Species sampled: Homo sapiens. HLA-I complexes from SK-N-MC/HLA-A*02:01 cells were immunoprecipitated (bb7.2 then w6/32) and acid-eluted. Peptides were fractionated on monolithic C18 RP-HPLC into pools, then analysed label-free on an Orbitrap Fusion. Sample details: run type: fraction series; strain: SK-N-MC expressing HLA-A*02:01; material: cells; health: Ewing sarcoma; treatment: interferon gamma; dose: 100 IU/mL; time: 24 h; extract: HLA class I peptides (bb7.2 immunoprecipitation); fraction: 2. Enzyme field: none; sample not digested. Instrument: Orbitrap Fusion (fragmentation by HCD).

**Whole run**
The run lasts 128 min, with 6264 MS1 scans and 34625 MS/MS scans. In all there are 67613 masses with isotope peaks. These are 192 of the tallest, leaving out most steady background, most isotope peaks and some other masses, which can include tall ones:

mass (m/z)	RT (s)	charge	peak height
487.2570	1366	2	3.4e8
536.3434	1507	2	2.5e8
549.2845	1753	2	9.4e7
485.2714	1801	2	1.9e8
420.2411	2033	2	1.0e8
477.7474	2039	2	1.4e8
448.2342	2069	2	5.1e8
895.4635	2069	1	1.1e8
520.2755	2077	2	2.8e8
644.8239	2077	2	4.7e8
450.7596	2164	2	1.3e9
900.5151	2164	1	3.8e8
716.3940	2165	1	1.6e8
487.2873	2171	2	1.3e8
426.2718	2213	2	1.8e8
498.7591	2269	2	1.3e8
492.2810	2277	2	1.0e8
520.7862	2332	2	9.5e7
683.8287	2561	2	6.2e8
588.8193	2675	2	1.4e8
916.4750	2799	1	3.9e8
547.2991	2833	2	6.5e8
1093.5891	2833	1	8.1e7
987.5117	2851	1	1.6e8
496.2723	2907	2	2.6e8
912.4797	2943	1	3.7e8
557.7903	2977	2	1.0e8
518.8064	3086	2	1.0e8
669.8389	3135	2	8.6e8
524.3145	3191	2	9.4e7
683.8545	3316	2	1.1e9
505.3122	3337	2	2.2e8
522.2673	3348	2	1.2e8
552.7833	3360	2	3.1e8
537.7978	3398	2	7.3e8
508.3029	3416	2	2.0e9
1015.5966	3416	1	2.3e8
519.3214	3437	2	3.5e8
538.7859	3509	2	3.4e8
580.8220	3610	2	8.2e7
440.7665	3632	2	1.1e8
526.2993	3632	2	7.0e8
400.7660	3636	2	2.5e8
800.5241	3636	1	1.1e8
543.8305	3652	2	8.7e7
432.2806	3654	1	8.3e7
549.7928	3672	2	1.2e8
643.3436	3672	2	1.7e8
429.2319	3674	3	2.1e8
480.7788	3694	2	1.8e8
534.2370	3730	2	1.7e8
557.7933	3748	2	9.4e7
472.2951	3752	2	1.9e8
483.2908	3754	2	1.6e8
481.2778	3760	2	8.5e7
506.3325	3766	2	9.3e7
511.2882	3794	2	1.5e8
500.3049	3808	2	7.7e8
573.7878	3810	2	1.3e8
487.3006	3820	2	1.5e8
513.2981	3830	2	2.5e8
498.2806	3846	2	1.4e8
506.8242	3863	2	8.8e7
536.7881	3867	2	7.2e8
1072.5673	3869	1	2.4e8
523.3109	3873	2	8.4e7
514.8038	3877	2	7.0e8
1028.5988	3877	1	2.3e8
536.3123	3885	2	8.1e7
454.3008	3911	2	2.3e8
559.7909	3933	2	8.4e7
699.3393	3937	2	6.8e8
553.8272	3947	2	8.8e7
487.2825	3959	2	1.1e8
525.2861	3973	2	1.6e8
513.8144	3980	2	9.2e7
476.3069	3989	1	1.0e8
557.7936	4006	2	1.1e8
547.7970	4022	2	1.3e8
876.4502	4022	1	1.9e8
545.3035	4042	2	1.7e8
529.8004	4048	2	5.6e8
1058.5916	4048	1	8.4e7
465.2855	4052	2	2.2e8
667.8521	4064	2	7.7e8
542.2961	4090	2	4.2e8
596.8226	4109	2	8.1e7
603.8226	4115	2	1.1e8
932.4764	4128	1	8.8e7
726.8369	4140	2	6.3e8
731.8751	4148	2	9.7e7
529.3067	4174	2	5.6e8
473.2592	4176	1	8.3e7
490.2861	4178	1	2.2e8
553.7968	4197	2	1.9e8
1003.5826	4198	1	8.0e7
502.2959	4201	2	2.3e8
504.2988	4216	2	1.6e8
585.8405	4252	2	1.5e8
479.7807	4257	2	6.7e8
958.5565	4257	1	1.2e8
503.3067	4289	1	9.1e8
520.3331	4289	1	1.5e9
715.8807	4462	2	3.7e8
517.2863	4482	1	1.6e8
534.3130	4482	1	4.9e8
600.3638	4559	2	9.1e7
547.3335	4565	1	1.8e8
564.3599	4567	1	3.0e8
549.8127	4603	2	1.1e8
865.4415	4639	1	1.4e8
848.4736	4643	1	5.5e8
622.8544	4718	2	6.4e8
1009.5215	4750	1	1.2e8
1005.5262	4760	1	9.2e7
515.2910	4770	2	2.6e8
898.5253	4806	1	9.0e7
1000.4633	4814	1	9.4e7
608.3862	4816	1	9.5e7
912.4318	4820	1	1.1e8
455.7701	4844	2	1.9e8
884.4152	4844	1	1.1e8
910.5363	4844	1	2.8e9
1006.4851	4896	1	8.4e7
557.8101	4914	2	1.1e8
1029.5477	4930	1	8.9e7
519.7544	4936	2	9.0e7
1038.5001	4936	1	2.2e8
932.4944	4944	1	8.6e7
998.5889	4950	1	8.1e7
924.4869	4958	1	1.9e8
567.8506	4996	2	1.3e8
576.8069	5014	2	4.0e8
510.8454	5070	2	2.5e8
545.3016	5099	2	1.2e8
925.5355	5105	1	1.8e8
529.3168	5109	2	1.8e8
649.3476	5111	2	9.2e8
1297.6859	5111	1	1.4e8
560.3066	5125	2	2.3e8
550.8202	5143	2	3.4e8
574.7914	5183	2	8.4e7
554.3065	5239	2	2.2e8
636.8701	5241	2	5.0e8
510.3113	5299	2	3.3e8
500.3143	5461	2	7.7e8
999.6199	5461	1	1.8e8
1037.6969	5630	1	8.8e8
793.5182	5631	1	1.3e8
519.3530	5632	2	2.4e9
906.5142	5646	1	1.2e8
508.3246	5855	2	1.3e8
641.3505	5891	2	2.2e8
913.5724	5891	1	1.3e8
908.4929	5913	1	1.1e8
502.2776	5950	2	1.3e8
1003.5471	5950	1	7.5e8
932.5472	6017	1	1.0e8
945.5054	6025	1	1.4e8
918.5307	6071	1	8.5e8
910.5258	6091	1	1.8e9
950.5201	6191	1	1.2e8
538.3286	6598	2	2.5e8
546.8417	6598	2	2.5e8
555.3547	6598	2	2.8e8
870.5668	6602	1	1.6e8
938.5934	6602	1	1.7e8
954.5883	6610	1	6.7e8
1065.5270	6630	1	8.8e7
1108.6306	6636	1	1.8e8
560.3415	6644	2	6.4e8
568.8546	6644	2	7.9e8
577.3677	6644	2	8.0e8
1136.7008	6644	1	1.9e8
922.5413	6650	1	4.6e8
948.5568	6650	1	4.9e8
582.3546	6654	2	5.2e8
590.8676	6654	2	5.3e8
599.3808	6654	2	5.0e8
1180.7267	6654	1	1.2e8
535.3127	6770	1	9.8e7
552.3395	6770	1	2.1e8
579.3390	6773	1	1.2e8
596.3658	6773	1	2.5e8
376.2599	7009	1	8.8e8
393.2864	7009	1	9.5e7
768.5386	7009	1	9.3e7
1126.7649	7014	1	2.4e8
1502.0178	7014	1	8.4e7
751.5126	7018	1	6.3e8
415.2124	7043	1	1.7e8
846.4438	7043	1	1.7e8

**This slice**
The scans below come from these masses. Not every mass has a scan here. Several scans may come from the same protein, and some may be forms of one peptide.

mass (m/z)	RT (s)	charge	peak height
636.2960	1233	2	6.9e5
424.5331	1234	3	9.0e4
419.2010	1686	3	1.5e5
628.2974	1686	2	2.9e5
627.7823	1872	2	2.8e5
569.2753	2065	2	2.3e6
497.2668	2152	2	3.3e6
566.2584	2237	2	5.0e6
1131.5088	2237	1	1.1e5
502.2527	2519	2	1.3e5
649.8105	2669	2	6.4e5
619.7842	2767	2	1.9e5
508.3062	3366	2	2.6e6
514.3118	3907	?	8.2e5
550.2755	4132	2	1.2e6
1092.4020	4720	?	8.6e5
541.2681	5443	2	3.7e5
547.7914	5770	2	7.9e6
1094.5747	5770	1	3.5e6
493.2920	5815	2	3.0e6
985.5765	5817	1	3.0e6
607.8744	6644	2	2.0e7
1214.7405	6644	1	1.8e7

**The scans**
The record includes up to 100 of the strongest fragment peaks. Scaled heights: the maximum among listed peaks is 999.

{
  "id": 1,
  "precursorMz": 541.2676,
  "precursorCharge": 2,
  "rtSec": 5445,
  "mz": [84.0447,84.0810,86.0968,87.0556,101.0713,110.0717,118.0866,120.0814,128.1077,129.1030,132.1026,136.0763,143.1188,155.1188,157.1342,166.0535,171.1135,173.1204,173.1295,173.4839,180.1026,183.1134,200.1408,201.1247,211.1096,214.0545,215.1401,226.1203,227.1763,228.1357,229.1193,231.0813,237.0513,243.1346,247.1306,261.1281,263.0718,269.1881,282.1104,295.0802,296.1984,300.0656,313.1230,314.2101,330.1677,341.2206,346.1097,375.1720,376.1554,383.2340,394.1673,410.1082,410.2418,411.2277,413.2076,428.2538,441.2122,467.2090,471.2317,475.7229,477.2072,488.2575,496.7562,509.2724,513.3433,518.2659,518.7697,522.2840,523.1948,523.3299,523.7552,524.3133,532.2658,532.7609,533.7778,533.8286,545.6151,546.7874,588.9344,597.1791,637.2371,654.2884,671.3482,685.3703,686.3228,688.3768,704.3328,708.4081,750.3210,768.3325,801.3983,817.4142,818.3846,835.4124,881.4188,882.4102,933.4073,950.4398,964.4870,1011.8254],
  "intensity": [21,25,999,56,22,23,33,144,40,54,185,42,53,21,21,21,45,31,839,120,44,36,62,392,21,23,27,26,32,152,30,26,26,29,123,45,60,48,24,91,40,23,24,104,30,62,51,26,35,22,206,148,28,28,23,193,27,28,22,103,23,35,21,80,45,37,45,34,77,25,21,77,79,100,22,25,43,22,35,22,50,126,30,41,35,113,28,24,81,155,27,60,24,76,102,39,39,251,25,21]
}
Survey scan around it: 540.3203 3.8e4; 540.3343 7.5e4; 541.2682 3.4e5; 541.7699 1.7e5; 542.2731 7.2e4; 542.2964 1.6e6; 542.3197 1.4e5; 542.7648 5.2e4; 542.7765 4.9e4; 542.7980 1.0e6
Peak annotations: no ion series assigned
Proposed peptides: unassigned

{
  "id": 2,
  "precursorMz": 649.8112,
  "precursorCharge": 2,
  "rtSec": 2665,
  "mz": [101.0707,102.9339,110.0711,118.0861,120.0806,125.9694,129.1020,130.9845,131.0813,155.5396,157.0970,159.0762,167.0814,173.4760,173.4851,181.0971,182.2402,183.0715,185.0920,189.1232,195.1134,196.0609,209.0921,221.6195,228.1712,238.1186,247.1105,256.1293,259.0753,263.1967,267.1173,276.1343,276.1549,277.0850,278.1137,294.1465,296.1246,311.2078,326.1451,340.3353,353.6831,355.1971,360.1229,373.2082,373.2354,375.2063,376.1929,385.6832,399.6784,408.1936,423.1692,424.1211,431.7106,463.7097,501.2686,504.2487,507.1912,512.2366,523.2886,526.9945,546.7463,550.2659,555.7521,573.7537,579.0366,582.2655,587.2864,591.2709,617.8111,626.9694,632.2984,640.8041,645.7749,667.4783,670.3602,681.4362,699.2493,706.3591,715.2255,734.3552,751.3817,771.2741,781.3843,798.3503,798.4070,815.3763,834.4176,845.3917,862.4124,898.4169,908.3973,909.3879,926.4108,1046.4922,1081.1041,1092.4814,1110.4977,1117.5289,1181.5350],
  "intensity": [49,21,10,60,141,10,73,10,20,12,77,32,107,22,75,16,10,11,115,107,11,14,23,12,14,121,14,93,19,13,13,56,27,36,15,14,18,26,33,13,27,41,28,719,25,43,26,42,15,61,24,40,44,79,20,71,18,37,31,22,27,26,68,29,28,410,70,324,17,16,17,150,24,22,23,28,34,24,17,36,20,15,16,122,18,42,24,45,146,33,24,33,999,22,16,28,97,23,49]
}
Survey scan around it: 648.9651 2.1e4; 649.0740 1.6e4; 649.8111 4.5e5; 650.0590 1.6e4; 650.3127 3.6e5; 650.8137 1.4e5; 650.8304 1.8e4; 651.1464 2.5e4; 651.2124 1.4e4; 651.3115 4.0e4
Peak annotations: 101.07 immonium Q, 118.09 y1, 131.08 int. SA-CO, 157.10 int. PS-CO, 159.08 int. SA, 167.08 int. PS-H2O, 185.09 int. PS, 189.12 y2, 228.17 b2, 238.12 int. PSA-H2O, 247.11 int. VM[+15.9949], 256.13 int. PSA, 259.08 int. M[+15.9949]E-H2O, 276.15 y3, 277.09 int. M[+15.9949]E, 311.21 b3-CH4SO, 355.20 y4-H2O, 373.21 y4, 375.21 b3, 399.68 b6^2, 423.17 int. MYQ, 463.71 b7^2, 501.27 y5, 504.25 b4, 507.19 int. VM[+15.9949]EM, 512.24 b8^2, 546.75 b9-H2O^2, 555.75 b9^2, 582.27 b10-H2O^2, 591.27 b10^2, 617.81 precursor-CH4SO^2, 640.80 precursor-H2O^2, 734.36 b6-CH4SO, 798.35 b6, 862.41 b7-CH4SO, 898.42 a7, 908.40 b7-H2O, 909.39 b7-NH3, 926.41 b7, 1046.49 b9-CH4SO, 1092.48 b9-H2O, 1110.50 b9, 1117.53 b10-CH4SO, 1181.54 b10
Proposed peptides:
1. KVM[+15.9949]EMYQPSAV (secure)
From: Histone deacetylase 2 (HDAC2, Q92769)

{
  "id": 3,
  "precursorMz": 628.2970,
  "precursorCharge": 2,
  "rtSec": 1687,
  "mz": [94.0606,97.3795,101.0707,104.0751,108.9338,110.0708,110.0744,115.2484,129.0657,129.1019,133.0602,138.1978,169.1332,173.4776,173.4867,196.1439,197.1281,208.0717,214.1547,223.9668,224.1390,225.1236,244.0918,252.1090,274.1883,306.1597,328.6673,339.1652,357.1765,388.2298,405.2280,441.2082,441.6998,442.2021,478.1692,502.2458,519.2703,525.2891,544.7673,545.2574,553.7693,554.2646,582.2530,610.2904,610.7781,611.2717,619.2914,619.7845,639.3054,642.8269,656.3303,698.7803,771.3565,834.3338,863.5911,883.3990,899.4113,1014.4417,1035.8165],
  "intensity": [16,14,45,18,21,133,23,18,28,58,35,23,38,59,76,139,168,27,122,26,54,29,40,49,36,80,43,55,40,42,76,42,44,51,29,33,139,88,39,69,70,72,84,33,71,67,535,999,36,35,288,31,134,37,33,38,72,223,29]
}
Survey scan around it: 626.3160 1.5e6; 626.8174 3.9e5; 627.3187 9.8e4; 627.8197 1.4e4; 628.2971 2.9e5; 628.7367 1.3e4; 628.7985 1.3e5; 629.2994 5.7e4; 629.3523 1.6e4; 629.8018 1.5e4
Peak annotations: 101.07 a1, 110.07 immonium H, 214.15 a2, 224.14 b2-H2O, 225.12 b2-NH3, 244.09 int. DQ, 252.11 int. HN, 306.16 y2, 328.67 y5^2, 339.17 b3-H2O, 357.18 b3, 405.23 y3, 441.21 y7-H2O^2, 441.70 y7-NH3^2, 502.25 y4-NH3, 519.27 y4, 544.77 b9-H2O^2, 545.26 b9-NH3^2, 553.77 b9^2, 582.25 b5-H2O, 619.29 precursor-H2O^2, 619.78 precursor-NH3^2, 639.31 y5-NH3, 656.33 y5, 771.36 y6, 834.33 b7-NH3, 899.41 y7, 1014.44 y8
Proposed peptides:
1. QLDQDHNVRM (secure)
From: Remodeling and spacing factor 1 (RSF1, Q96T23)

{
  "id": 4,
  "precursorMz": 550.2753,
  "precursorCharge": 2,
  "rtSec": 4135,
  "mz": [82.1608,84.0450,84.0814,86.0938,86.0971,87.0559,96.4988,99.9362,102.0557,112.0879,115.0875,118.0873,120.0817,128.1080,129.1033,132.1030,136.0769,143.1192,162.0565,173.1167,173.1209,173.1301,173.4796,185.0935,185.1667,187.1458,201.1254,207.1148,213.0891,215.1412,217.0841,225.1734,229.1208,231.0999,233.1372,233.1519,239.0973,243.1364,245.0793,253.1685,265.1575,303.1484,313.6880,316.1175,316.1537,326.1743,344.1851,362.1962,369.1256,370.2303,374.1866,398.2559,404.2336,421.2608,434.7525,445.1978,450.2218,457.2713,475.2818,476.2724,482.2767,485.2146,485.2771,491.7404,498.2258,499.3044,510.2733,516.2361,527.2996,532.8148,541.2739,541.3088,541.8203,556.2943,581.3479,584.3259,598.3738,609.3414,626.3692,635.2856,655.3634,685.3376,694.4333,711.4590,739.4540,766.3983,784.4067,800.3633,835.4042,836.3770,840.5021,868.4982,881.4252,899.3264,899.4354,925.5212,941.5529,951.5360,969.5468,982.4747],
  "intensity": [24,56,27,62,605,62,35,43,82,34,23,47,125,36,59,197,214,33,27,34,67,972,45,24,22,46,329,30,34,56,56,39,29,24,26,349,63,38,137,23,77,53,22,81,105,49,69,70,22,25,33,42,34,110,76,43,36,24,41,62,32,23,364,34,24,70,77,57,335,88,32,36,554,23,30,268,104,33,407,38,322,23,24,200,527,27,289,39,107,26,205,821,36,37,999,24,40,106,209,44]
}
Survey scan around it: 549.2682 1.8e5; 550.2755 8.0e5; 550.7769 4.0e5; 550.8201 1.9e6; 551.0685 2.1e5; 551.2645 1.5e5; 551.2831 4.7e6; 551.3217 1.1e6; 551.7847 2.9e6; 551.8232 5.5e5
Peak annotations: 84.05 immonium E-H2O, 86.10 immonium L/I, 102.06 immonium E, 112.09 immonium R-NH3, 118.09 y1, 120.08 immonium F, 136.08 immonium Y, 173.13 a2, 201.13 b2, 217.08 int. DE-CO, 229.12 int. LD, 245.08 int. DE, 265.16 y2, 316.12 int. DEA, 316.15 b3, 404.23 y3-NH3, 421.26 y3, 445.20 b4, 450.22 y7^2, 491.74 b8^2, 498.23 b5-H2O, 516.24 b5, 541.27 precursor-H2O^2, 584.33 y4, 655.36 y5, 766.40 y6-H2O, 784.41 y6, 835.40 b7, 881.43 y7-H2O, 899.44 y7, 982.47 b8
Proposed peptides:
1. SLDEAYRFV (secure)
From: Dual specificity protein phosphatase 16 (DUSP16, Q9BY84)
Probable second peptide in the scan: RLQEVIETL (2+), giving 132.10 y1, 233.15 y2, 362.20 y3, 398.26 b3, 475.28 y4, 527.30 b4, 626.37 b5, 739.45 b6, 868.50 b7, 969.55 b8

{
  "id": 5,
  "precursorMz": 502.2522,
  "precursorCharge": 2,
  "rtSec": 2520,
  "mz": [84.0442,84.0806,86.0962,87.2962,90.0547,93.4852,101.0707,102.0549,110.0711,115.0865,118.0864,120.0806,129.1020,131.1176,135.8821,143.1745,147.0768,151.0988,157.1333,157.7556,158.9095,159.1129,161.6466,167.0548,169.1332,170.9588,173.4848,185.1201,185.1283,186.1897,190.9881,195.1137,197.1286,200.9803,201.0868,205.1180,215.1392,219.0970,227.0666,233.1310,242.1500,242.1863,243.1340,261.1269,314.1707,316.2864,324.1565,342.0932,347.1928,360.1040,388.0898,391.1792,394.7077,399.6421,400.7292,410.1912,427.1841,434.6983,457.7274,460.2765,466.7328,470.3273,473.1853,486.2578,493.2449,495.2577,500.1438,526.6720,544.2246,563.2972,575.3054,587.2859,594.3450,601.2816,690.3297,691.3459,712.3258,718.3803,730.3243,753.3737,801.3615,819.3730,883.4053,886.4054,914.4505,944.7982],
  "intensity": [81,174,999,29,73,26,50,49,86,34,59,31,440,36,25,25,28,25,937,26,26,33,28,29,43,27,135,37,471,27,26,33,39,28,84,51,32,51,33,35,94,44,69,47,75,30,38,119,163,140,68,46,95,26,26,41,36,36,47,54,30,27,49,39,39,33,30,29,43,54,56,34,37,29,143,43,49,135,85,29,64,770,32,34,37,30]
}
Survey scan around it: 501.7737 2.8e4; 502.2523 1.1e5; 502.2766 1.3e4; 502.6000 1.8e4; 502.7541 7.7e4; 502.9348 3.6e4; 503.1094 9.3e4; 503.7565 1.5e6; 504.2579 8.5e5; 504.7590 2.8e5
Peak annotations: 84.04 immonium E-H2O, 84.08 immonium K-NH3, 86.10 immonium L/I, 90.05 y1, 102.05 immonium E, 157.13 a2, 185.13 b2, 201.09 y2-H2O, 215.14 int. IE-CO, 219.10 y2, 242.19 int. IK, 243.13 int. IE, 314.17 b3, 342.09 int. EDD-H2O, 347.19 y3, 360.10 int. EDD, 410.19 y7^2, 457.73 b8^2, 460.28 y4, 466.73 y8^2, 473.19 int. IEDD, 486.26 int. DIKE, 493.24 precursor-H2O^2, 544.22 b5, 575.31 y5, 690.33 y6, 801.36 y7-H2O, 819.37 y7, 914.45 b8
Proposed peptides:
1. AIEDDIKEA (secure)
From: Remodeling and spacing factor 1 (RSF1, Q96T23)

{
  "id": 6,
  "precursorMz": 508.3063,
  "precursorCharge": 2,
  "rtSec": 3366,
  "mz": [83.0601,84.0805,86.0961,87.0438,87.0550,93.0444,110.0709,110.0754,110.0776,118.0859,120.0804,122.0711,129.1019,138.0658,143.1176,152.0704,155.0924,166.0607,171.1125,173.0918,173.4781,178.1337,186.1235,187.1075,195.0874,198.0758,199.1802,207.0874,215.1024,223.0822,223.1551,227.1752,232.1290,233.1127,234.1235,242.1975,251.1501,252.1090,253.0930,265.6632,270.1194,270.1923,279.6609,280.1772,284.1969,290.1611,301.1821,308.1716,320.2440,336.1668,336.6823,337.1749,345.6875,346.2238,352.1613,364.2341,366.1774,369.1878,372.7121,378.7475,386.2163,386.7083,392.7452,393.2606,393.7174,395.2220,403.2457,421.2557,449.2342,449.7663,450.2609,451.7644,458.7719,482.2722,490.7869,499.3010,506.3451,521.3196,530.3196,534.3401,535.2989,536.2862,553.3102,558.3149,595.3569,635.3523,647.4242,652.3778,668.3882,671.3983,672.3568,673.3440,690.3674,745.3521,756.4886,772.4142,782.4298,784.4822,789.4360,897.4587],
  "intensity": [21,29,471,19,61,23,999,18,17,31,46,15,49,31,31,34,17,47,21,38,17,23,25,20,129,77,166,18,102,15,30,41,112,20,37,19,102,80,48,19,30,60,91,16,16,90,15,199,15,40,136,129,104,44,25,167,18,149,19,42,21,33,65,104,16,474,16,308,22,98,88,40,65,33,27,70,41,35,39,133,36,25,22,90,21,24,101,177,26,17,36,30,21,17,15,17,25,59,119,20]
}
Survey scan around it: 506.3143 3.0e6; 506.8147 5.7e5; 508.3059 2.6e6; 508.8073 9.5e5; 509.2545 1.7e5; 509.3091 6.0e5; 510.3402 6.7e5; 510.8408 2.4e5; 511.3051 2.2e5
Peak annotations: 86.10 immonium L/I, 87.06 immonium N, 110.07 immonium H, 118.09 y1, 143.12 int. GL-CO, 171.11 int. GL, 195.09 int. HG, 199.18 a2, 215.10 y2-NH3, 223.16 int. LH-CO, 227.18 b2, 232.13 y2, 251.15 int. LH, 252.11 int. HN, 284.20 int. GLI, 308.17 int. LHG, 346.22 b3-H2O, 352.16 y3-NH3, 364.23 b3, 369.19 y3, 386.71 y7-NH3^2, 392.75 b7^2, 393.26 a4, 395.22 y7^2, 403.25 b4-H2O, 421.26 b4, 449.77 b8^2, 451.76 y8^2, 482.27 y4, 499.30 precursor-H2O^2, 506.35 a5, 534.34 b5, 595.36 y5, 635.35 y6-NH3, 647.42 b6, 652.38 y6, 756.49 a7, 772.41 y7-NH3, 784.48 b7, 789.44 y7
Proposed peptides:
1. LLHGLIHNV (secure)
From: F-box/LRR-repeat protein 5 (FBXL5, Q9UKA1)

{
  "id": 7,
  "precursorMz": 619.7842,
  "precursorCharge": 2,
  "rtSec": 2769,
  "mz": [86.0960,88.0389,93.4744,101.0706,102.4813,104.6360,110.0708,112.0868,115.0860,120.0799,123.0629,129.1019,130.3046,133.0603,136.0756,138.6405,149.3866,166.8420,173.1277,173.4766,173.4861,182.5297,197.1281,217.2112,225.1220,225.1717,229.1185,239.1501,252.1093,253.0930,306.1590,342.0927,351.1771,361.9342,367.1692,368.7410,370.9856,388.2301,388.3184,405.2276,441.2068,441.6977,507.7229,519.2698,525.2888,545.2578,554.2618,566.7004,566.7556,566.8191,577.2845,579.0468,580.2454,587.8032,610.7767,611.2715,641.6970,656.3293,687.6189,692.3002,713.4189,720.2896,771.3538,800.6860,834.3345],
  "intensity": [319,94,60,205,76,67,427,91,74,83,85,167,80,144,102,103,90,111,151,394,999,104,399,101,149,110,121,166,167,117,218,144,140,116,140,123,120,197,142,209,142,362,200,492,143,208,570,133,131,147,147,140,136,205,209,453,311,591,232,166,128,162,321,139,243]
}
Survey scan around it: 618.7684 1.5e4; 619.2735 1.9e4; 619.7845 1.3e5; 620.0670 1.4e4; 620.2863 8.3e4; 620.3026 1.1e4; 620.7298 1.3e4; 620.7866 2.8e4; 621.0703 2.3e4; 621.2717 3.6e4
Relative to scan 3, this peptide measures about 17.03 Da lighter. Shared peaks include scan 3's y2, y3, y4, y5 and y6. Moved by the same mass, divided by the ion's charge: scan 3's b9^2 to 545.26.
Peak annotations: 86.10 immonium L/I, 88.04 immonium D, 101.07 immonium Q, 110.07 immonium H, 112.09 immonium R-NH3, 197.13 a2, 225.12 b2, 306.16 y2, 351.18 int. HNV, 405.23 y3, 441.21 y7-H2O^2, 441.70 y7-NH3^2, 507.72 y8^2, 519.27 y4, 545.26 b9^2, 610.78 precursor-H2O^2, 611.27 precursor-NH3^2, 656.33 y5, 692.30 a6, 720.29 b6, 771.35 y6, 834.33 b7
Proposed peptides:
1. [-17.0265]-QLDQDHNVRM (secure)
From: Remodeling and spacing factor 1 (RSF1, Q96T23)

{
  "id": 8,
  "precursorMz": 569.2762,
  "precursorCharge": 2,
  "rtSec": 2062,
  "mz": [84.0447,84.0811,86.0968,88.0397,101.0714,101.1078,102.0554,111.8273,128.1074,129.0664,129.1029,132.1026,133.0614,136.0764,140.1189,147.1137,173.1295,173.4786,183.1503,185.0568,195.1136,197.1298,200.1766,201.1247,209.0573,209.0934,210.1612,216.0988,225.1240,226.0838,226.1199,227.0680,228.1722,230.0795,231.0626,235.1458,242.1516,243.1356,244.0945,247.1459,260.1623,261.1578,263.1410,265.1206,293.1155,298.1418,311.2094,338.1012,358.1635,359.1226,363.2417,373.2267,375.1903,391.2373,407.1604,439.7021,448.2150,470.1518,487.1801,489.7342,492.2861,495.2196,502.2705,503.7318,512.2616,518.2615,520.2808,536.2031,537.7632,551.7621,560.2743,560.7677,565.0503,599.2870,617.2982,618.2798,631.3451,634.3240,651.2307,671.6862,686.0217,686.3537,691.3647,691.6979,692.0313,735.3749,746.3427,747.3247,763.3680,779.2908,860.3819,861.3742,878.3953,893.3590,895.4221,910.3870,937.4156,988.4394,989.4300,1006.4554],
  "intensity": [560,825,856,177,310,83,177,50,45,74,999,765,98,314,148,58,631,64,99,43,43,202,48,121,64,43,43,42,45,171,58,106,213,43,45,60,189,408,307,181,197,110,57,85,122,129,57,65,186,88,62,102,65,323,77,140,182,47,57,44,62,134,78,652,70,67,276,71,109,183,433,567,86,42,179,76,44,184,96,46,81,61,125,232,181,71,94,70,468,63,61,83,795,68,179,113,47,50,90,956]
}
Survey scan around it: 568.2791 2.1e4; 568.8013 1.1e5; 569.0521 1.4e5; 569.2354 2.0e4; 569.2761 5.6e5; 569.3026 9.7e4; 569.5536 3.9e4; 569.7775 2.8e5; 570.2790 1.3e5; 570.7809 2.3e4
Peak annotations: 84.04 immonium E-H2O, 84.08 immonium K-NH3, 86.10 immonium L/I, 88.04 immonium D, 101.07 immonium Q, 101.11 a1, 102.06 immonium E, 132.10 y1, 136.08 immonium Y, 200.18 a2, 210.16 b2-H2O, 216.10 int. EN-CO, 226.08 int. EN-H2O, 228.17 b2, 235.15 int. VY-CO, 242.15 y2-H2O, 243.14 y2-NH3, 244.09 int. EN, 260.16 y2, 263.14 int. VY, 265.12 int. YE-CO, 293.12 int. YE, 358.16 y3-NH3, 359.12 int. NED, 363.24 a3, 373.23 b3-H2O, 375.19 y3, 391.24 b3, 407.16 int. YEN, 439.70 b7^2, 487.18 int. NEDQ, 492.29 a4, 495.22 b8-NH3^2, 502.27 b4-H2O, 503.73 b8^2, 520.28 b4, 536.20 int. YENE, 560.27 precursor-H2O^2, 560.77 precursor-NH3^2, 617.30 b5-NH3, 618.28 y5, 634.32 b5, 735.37 a6, 746.34 b6-NH3, 747.32 y6, 763.37 b6, 860.38 b7-H2O, 861.37 b7-NH3, 878.40 b7, 893.36 y7-NH3, 910.39 y7, 988.44 b8-H2O, 989.43 b8-NH3, 1006.46 b8
Proposed peptides:
1. KVYENEDQL (secure)
From: Mesoderm induction early response protein 3 (MIER3, Q7Z3K6)

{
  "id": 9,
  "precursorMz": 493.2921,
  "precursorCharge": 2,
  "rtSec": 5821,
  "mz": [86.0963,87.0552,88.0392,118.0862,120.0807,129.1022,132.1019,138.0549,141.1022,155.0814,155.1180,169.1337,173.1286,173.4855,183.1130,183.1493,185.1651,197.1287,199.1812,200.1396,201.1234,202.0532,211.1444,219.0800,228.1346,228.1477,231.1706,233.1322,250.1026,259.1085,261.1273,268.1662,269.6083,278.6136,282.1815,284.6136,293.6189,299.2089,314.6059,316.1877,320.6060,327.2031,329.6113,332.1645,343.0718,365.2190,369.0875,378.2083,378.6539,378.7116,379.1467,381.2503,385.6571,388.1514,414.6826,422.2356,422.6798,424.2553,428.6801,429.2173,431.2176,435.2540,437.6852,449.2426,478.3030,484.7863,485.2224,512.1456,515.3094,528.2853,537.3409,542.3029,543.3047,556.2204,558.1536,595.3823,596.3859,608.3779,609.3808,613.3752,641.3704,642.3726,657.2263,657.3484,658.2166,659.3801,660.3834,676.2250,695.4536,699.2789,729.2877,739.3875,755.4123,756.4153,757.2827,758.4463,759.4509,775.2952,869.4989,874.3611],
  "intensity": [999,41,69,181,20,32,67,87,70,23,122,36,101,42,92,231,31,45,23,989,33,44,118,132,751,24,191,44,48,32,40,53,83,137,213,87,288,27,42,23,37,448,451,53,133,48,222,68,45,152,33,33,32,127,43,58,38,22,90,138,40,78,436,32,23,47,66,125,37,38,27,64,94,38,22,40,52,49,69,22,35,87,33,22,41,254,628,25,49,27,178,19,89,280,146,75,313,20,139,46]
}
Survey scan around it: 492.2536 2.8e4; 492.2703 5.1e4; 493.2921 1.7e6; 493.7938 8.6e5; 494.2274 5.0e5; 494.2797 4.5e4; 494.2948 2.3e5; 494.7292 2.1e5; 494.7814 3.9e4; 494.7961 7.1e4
Peak annotations: 86.10 immonium L/I, 87.06 a1, 118.09 y1, 200.14 a2, 228.13 b2, 231.17 y2, 282.18 int. PIA, 299.21 a3, 327.20 b3, 332.16 int. IAM[+15.9949], 378.21 y3, 381.25 int. VPIA, 424.26 b4, 429.22 int. PIAM[+15.9949], 449.24 y4, 537.34 b5, 542.30 int. PIAM[+15.9949]L, 595.38 y6-CH4SO, 608.38 b6, 659.38 y6, 755.41 b7, 758.45 y7
Proposed peptides:
1. NIVPIAM[+15.9949]LV (secure)
From: NADH-ubiquinone oxidoreductase chain 4L (MT-ND4L, P03901)

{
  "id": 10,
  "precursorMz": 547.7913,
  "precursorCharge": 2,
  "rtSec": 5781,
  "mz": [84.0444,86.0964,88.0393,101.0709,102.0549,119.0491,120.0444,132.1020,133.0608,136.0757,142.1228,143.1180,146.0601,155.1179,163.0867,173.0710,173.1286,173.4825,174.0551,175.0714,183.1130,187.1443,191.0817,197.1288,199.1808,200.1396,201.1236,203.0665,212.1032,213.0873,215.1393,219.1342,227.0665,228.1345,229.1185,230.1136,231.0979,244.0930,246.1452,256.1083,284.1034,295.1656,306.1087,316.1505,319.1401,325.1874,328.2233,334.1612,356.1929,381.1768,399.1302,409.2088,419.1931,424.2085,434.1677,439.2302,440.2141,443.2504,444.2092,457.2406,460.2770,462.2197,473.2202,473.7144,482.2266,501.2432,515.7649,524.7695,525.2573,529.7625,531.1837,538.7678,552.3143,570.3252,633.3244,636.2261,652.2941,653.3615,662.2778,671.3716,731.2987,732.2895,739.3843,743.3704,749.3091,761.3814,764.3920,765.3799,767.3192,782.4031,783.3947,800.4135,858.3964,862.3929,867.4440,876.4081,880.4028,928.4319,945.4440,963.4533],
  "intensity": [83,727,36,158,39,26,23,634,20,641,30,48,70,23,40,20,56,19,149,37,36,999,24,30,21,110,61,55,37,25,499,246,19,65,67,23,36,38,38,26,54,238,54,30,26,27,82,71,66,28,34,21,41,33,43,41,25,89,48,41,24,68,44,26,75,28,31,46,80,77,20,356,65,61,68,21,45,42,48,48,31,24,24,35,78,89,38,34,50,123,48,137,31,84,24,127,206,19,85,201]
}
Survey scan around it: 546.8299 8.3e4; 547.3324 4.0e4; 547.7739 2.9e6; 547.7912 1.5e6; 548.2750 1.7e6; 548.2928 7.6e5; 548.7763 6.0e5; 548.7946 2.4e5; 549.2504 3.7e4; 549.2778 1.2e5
Peak annotations: 84.04 immonium E-H2O, 86.10 immonium L/I, 101.07 immonium Q, 102.05 immonium E, 132.10 y1, 136.08 immonium Y, 200.14 a2, 228.13 b2, 295.17 y2, 356.19 b3, 424.21 y3, 439.23 b4-H2O, 440.21 b4-NH3, 457.24 b4, 525.26 y4, 552.31 b5-H2O, 570.33 b5, 653.36 b6-H2O, 671.37 b6, 739.38 y6, 782.40 b7-H2O, 783.39 b7-NH3, 800.41 b7, 867.44 y7
Proposed peptides:
1. NLQTLTEYL (secure)
From: Exportin-2 (CSE1L, P55060)

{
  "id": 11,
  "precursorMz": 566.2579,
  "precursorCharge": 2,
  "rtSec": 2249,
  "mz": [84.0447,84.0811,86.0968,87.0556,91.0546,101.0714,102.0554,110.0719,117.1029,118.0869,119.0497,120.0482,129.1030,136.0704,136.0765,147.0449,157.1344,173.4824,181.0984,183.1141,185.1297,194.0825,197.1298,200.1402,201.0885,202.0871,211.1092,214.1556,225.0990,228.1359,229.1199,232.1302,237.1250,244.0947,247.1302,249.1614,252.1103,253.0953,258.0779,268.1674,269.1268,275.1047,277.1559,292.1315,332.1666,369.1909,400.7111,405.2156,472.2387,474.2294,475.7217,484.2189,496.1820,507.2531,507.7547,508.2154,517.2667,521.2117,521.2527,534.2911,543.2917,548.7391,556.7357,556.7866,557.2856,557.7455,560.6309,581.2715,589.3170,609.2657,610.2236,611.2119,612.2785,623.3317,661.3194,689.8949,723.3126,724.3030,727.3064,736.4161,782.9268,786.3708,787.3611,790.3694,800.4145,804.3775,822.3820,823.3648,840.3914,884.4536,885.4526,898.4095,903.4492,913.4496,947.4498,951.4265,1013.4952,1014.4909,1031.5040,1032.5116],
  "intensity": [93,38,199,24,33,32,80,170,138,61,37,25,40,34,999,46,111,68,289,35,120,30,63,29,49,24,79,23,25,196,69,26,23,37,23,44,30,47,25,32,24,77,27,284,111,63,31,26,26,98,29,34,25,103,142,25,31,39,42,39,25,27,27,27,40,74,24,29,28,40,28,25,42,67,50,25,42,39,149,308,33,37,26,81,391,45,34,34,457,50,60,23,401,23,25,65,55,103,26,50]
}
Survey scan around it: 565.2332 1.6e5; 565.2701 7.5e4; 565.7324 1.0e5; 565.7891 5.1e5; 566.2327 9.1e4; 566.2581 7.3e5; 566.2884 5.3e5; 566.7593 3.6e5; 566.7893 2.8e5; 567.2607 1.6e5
Peak annotations: 84.04 immonium Q-NH3, 86.10 immonium L/I, 87.06 immonium N, 101.07 immonium Q, 110.07 immonium H, 118.09 y1, 136.08 immonium Y, 232.13 y2, 275.10 b2-NH3, 292.13 b2, 369.19 y3, 405.22 b3, 475.72 y8-H2O^2, 484.22 y4, 496.18 int. DQDH, 557.75 precursor-NH3^2, 612.28 y5, 727.31 y6, 822.38 y7-H2O, 823.36 y7-NH3, 840.39 y7, 951.43 y8-NH3
Proposed peptides:
1. YQLDQDHNV (secure)
From: Remodeling and spacing factor 1 (RSF1, Q96T23)
Probable second peptide in the scan: VQLEREEEV (2+), giving 228.14 b2, 247.13 y2, 661.32 y5, 790.37 y6, 884.45 b7, 903.45 y7, 1013.50 b8, 1031.50 y8

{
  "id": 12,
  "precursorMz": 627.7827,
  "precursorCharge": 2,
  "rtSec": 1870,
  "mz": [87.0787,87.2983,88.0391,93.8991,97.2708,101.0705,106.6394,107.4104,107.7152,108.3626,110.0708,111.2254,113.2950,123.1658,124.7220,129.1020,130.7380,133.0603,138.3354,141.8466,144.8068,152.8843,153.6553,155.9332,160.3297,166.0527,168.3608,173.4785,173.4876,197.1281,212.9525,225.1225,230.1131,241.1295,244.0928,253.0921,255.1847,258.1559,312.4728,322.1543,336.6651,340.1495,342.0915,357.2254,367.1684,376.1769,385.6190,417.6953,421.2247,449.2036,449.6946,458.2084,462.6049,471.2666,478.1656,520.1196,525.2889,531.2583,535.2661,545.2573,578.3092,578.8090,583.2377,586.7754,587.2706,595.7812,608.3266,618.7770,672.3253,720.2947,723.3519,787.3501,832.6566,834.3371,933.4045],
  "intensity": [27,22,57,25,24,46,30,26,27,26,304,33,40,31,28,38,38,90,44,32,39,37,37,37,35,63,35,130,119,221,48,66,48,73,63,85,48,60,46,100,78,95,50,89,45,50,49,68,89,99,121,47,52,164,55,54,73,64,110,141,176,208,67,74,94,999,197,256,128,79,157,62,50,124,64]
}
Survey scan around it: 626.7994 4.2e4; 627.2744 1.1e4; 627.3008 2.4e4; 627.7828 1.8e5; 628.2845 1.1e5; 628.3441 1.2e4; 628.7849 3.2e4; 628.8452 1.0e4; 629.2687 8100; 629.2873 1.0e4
Against scan 7, the neutral mass is about 16.00 Da heavier. Shared peaks include scan 7's b2, b6, b7 and b9^2. Shifted by that mass: scan 7's y2 to 322.15, y3 to 421.22, y4 to 535.27, y5 to 672.33, y6 to 787.35.
Peak annotations: 88.04 immonium D, 101.07 immonium Q, 110.07 immonium H, 166.05 y1, 197.13 a2, 225.12 b2, 258.16 y2-CH4SO, 322.15 y2, 336.67 y5^2, 340.15 b3, 357.23 y3-CH4SO, 421.22 y3, 449.20 y7-H2O^2, 449.69 y7-NH3^2, 458.21 y7^2, 471.27 y4-CH4SO, 535.27 y4, 545.26 b9^2, 583.24 b5, 595.78 precursor-CH4SO^2, 608.33 y5-CH4SO, 618.78 precursor-H2O^2, 672.33 y5, 720.29 b6, 723.35 y6-CH4SO, 787.35 y6, 834.34 b7, 933.40 b8
Proposed peptides:
1. [-17.0265]-QLDQDHNVRM[+15.9949] (secure)
From: Remodeling and spacing factor 1 (RSF1, Q96T23)

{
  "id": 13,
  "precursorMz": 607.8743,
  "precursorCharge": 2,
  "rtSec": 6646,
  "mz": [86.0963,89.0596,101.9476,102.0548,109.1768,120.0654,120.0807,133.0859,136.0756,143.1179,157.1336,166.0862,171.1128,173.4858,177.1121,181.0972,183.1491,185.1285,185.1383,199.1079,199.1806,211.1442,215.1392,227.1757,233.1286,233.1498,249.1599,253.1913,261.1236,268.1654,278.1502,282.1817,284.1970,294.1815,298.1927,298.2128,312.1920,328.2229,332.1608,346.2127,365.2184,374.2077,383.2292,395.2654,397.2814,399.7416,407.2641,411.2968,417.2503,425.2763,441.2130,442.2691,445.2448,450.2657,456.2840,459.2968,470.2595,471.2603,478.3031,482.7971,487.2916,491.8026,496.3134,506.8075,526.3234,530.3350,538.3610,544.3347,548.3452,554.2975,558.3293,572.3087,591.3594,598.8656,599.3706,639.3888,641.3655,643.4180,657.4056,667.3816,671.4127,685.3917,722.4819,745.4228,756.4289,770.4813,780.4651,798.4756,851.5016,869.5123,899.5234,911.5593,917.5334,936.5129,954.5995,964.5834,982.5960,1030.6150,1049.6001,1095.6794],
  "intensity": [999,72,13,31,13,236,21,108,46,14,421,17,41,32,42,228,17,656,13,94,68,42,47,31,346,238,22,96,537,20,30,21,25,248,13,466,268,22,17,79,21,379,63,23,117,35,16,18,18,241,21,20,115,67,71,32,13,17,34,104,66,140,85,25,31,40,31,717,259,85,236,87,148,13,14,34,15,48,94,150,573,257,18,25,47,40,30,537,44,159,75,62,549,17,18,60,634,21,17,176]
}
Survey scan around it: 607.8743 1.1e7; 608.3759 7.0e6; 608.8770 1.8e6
Peak annotations: 86.10 immonium L/I, 102.05 y1-H2O, 120.07 y1, 136.08 immonium Y, 157.13 a2, 171.11 int. PT-CO, 181.10 int. PT-H2O, 183.15 int. IP-CO, 185.13 b2, 199.11 int. PT, 199.18 int. II-CO, 211.14 int. IP, 215.14 y2-H2O, 227.18 int. II, 233.13 int. PY-CO, 233.15 y2, 261.12 int. PY, 294.18 int. IPT-H2O, 298.21 b3, 312.19 int. IPT, 328.22 y3-H2O, 374.21 int. IPY, 395.27 b4, 425.28 int. IPTL, 471.26 int. PYIP, 487.29 int. IIPY, 526.32 y5-H2O, 530.34 a5, 544.33 y5, 558.33 b5, 572.31 int. PYIPT, 598.87 precursor-H2O^2, 599.37 precursor-H2O^2+i, 643.42 a6, 671.41 b6, 685.39 int. PYIPTL, 851.50 b8-H2O, 869.51 b8, 899.52 y8-H2O, 917.53 y8, 954.60 a9, 964.58 b9-H2O, 982.60 b9, 1030.62 y9, 1095.68 b10
Proposed peptides:
1. AIIPYIPTLIT (secure)
From: Exportin-2 (CSE1L, P55060)

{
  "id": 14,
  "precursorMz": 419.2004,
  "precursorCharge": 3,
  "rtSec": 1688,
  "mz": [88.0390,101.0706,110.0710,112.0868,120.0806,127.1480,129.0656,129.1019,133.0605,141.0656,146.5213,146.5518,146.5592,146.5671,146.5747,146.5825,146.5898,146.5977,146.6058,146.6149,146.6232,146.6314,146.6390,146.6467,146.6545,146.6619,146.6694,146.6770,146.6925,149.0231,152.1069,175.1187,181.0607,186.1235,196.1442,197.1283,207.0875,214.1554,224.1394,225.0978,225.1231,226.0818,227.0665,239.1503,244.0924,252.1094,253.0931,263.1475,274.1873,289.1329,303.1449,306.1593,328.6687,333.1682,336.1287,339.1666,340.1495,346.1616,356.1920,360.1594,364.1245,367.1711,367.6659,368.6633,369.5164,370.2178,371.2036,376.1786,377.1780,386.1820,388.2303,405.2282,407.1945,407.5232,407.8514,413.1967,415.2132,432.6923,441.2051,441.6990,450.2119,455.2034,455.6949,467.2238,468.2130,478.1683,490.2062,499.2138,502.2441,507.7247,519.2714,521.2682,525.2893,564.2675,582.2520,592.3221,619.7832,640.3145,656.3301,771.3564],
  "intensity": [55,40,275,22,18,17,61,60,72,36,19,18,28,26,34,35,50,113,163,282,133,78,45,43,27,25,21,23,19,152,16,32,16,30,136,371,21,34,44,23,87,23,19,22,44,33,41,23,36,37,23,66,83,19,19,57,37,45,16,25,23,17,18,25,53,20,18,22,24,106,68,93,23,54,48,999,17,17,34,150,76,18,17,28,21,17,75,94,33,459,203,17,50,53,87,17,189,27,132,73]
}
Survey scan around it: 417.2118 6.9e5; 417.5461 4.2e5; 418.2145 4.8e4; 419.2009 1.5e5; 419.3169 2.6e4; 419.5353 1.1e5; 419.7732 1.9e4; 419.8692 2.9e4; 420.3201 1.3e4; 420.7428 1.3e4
The same neutral mass as scan 3, in a different charge state and at about the same time. The peaks in common include scan 3's y2, y3, y4, y5, y5^2 and y6.
Peak annotations: 88.04 immonium D, 101.07 a1, 110.07 immonium H, 112.09 immonium R-NH3, 214.16 a2, 224.14 b2-H2O, 225.10 int. DH-CO, 225.12 b2-NH3, 244.09 int. DQ, 252.11 int. HN, 253.09 int. DH, 289.13 y2-NH3, 306.16 y2, 328.67 y5^2, 339.17 b3-H2O, 340.15 b3-NH3, 360.16 b6-H2O^2, 370.22 int. NVR, 377.18 y6-H2O^2, 386.18 y6^2, 405.23 y3, 413.20 precursor-H2O^3, 441.21 y7-H2O^2, 441.70 y7-NH3^2, 450.21 y7^2, 467.22 b4-H2O, 468.21 b4-NH3, 499.21 y8-NH3^2, 502.24 y4-NH3, 507.72 y8^2, 519.27 y4, 564.27 y9^2, 582.25 b5-H2O, 656.33 y5, 771.36 y6
Proposed peptides:
1. QLDQDHNVRM (secure)
From: Remodeling and spacing factor 1 (RSF1, Q96T23)

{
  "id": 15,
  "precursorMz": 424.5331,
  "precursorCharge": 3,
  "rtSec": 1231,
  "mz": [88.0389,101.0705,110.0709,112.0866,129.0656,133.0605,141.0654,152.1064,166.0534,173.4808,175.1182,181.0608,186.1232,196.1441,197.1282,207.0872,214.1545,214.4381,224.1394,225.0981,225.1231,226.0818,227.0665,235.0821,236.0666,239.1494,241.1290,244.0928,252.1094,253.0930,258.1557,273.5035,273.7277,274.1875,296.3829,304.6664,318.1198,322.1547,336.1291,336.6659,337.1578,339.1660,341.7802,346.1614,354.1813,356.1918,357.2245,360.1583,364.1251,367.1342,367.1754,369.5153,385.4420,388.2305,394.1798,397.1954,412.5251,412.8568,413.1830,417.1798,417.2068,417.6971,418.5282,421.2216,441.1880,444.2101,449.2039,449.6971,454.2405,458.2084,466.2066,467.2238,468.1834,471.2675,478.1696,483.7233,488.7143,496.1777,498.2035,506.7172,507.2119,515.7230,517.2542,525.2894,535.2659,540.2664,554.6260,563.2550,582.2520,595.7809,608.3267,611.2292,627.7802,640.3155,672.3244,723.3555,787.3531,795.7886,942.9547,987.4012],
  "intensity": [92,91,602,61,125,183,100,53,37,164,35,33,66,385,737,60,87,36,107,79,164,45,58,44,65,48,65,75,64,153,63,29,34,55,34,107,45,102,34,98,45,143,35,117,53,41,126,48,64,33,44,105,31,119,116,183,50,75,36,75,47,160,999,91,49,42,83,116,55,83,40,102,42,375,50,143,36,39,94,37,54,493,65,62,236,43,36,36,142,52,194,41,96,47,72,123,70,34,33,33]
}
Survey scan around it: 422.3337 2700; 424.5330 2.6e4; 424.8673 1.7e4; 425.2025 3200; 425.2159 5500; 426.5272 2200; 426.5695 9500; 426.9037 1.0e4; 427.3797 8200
Compared with scan 3, the neutral mass is about 16.00 Da heavier. Shifted by that mass, divided by the ion's charge: scan 3's y2 to 322.15, y3 to 421.22, y4 to 535.27, y5 to 672.32, y5^2 to 336.67.
Peak annotations: 88.04 immonium D, 101.07 a1, 110.07 immonium H, 112.09 immonium R-NH3, 166.05 y1, 214.15 a2, 224.14 b2-H2O, 225.10 int. DH-CO, 225.12 b2-NH3, 244.09 int. DQ, 252.11 int. HN, 253.09 int. DH, 258.16 y2-CH4SO, 304.67 y5-CH4SO^2, 322.15 y2, 336.67 y5^2, 339.17 b3-H2O, 357.22 y3-CH4SO, 360.16 b6-H2O^2, 367.13 int. DHN, 394.18 y6^2, 417.18 b7-H2O^2, 418.53 precursor-H2O^3, 421.22 y3, 449.20 y7-H2O^2, 449.70 y7-NH3^2, 458.21 y7^2, 466.21 int. DHNV, 467.22 b4-H2O, 471.27 y4-CH4SO, 483.72 y8-CH4SO^2, 496.18 int. DQDH, 506.72 y8-H2O^2, 507.21 y8-NH3^2, 515.72 y8^2, 517.25 y4-H2O, 535.27 y4, 563.26 y9-H2O^2, 582.25 b5-H2O, 608.33 y5-CH4SO, 672.32 y5, 723.36 y6-CH4SO, 787.35 y6
Proposed peptides:
1. QLDQDHNVRM[+15.9949] (secure)
From: Remodeling and spacing factor 1 (RSF1, Q96T23)

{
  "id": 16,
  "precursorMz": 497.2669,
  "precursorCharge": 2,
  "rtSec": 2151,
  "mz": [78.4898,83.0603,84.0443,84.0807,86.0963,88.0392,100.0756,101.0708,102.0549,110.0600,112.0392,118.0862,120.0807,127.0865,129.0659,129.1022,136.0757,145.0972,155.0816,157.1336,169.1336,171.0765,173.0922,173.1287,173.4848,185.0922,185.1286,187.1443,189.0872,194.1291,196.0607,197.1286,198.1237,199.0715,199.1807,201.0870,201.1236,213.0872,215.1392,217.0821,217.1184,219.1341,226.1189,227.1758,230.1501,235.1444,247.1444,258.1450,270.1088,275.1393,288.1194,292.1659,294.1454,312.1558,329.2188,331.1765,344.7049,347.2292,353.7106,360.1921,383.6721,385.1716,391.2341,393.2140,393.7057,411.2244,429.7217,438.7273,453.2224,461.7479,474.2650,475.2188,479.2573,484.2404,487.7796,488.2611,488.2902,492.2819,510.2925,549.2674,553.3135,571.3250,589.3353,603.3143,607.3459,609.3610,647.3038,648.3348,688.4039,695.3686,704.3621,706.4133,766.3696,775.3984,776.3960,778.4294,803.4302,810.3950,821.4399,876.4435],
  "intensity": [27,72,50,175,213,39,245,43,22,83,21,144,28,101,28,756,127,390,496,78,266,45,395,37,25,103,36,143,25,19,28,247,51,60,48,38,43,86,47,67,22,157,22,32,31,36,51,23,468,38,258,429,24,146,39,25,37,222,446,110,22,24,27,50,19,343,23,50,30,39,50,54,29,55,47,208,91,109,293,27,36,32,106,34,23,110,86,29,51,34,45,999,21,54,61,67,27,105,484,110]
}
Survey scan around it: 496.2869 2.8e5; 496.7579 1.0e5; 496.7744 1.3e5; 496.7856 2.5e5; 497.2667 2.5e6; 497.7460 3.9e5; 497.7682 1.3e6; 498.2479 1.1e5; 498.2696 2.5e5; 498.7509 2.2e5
Peak annotations: 84.08 immonium K-NH3, 88.04 immonium D, 100.08 y1-H2O, 118.09 y1, 136.08 immonium Y, 145.10 a2, 155.08 b2-H2O, 169.13 int. PV-CO, 173.09 b2, 185.09 int. DP-CO, 189.09 int. TD-CO, 197.13 int. PV, 199.07 int. TD-H2O, 201.12 y2-H2O, 213.09 int. DP, 217.08 int. TD, 219.13 y2, 230.15 int. KT, 270.11 b3-H2O, 288.12 b3, 292.17 int. YK, 312.16 int. DPV, 329.22 y3-H2O, 344.70 y6-H2O^2, 347.23 y3, 353.71 y6^2, 360.19 int. PVY, 385.17 b4, 391.23 int. VYK, 393.21 int. YKT, 411.22 y7^2, 429.72 b8-H2O^2, 438.73 b8^2, 461.75 y8^2, 475.22 int. DPVY, 484.24 b5, 488.26 precursor-H2O^2, 488.29 int. PVYK, 492.28 y4-H2O, 510.29 y4, 589.34 int. PVYKT, 609.36 y5, 647.30 b6, 688.40 y6-H2O, 706.41 y6, 775.40 b7, 803.43 y7-H2O, 821.44 y7, 876.44 b8
Proposed peptides:
1. ATDPVYKTV (secure)
From: Rap guanine nucleotide exchange factor 6 (RAPGEF6, Q8TEU7)

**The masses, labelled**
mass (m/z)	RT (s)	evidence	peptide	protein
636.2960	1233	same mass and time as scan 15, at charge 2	QLDQDHNVRM[+15.9949]	RSF1
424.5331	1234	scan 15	QLDQDHNVRM[+15.9949]	RSF1
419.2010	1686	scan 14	QLDQDHNVRM	RSF1
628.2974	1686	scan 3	QLDQDHNVRM	RSF1
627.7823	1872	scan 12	[-17.0265]-QLDQDHNVRM[+15.9949]	RSF1
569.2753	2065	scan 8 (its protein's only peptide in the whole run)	KVYENEDQL	MIER3 (rests on one peptide)
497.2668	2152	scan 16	ATDPVYKTV	RAPGEF6
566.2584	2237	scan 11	YQLDQDHNV	RSF1
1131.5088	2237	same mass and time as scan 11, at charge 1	YQLDQDHNV	RSF1
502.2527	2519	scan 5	AIEDDIKEA	RSF1
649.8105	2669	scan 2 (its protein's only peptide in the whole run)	KVM[+15.9949]EMYQPSAV	HDAC2 (rests on one peptide)
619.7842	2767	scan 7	[-17.0265]-QLDQDHNVRM	RSF1
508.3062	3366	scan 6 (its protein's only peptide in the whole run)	LLHGLIHNV	FBXL5 (rests on one peptide)
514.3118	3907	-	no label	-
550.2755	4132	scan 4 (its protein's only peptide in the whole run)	SLDEAYRFV	DUSP16 (rests on one peptide)
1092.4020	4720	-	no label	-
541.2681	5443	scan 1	no label	-
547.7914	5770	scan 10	NLQTLTEYL	CSE1L
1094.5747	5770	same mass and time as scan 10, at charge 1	NLQTLTEYL	CSE1L
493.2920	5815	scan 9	NIVPIAM[+15.9949]LV	MT-ND4L
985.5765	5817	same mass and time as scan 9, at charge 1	NIVPIAM[+15.9949]LV	MT-ND4L
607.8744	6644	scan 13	AIIPYIPTLIT	CSE1L
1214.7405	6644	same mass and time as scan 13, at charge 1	AIIPYIPTLIT	CSE1L

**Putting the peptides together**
- Scans 3, 5, 7, 11, 12, 14 and 15: 3 peptides of Remodeling and spacing factor 1 (RSF1, Q96T23). These scans cover residues 165-175 and 1033-1041 of its 1441 residues.
- Scans 10 and 13: 2 peptides of Exportin-2 (CSE1L, P55060). These scans cover residues 7-15 and 586-596 of its 971 residues.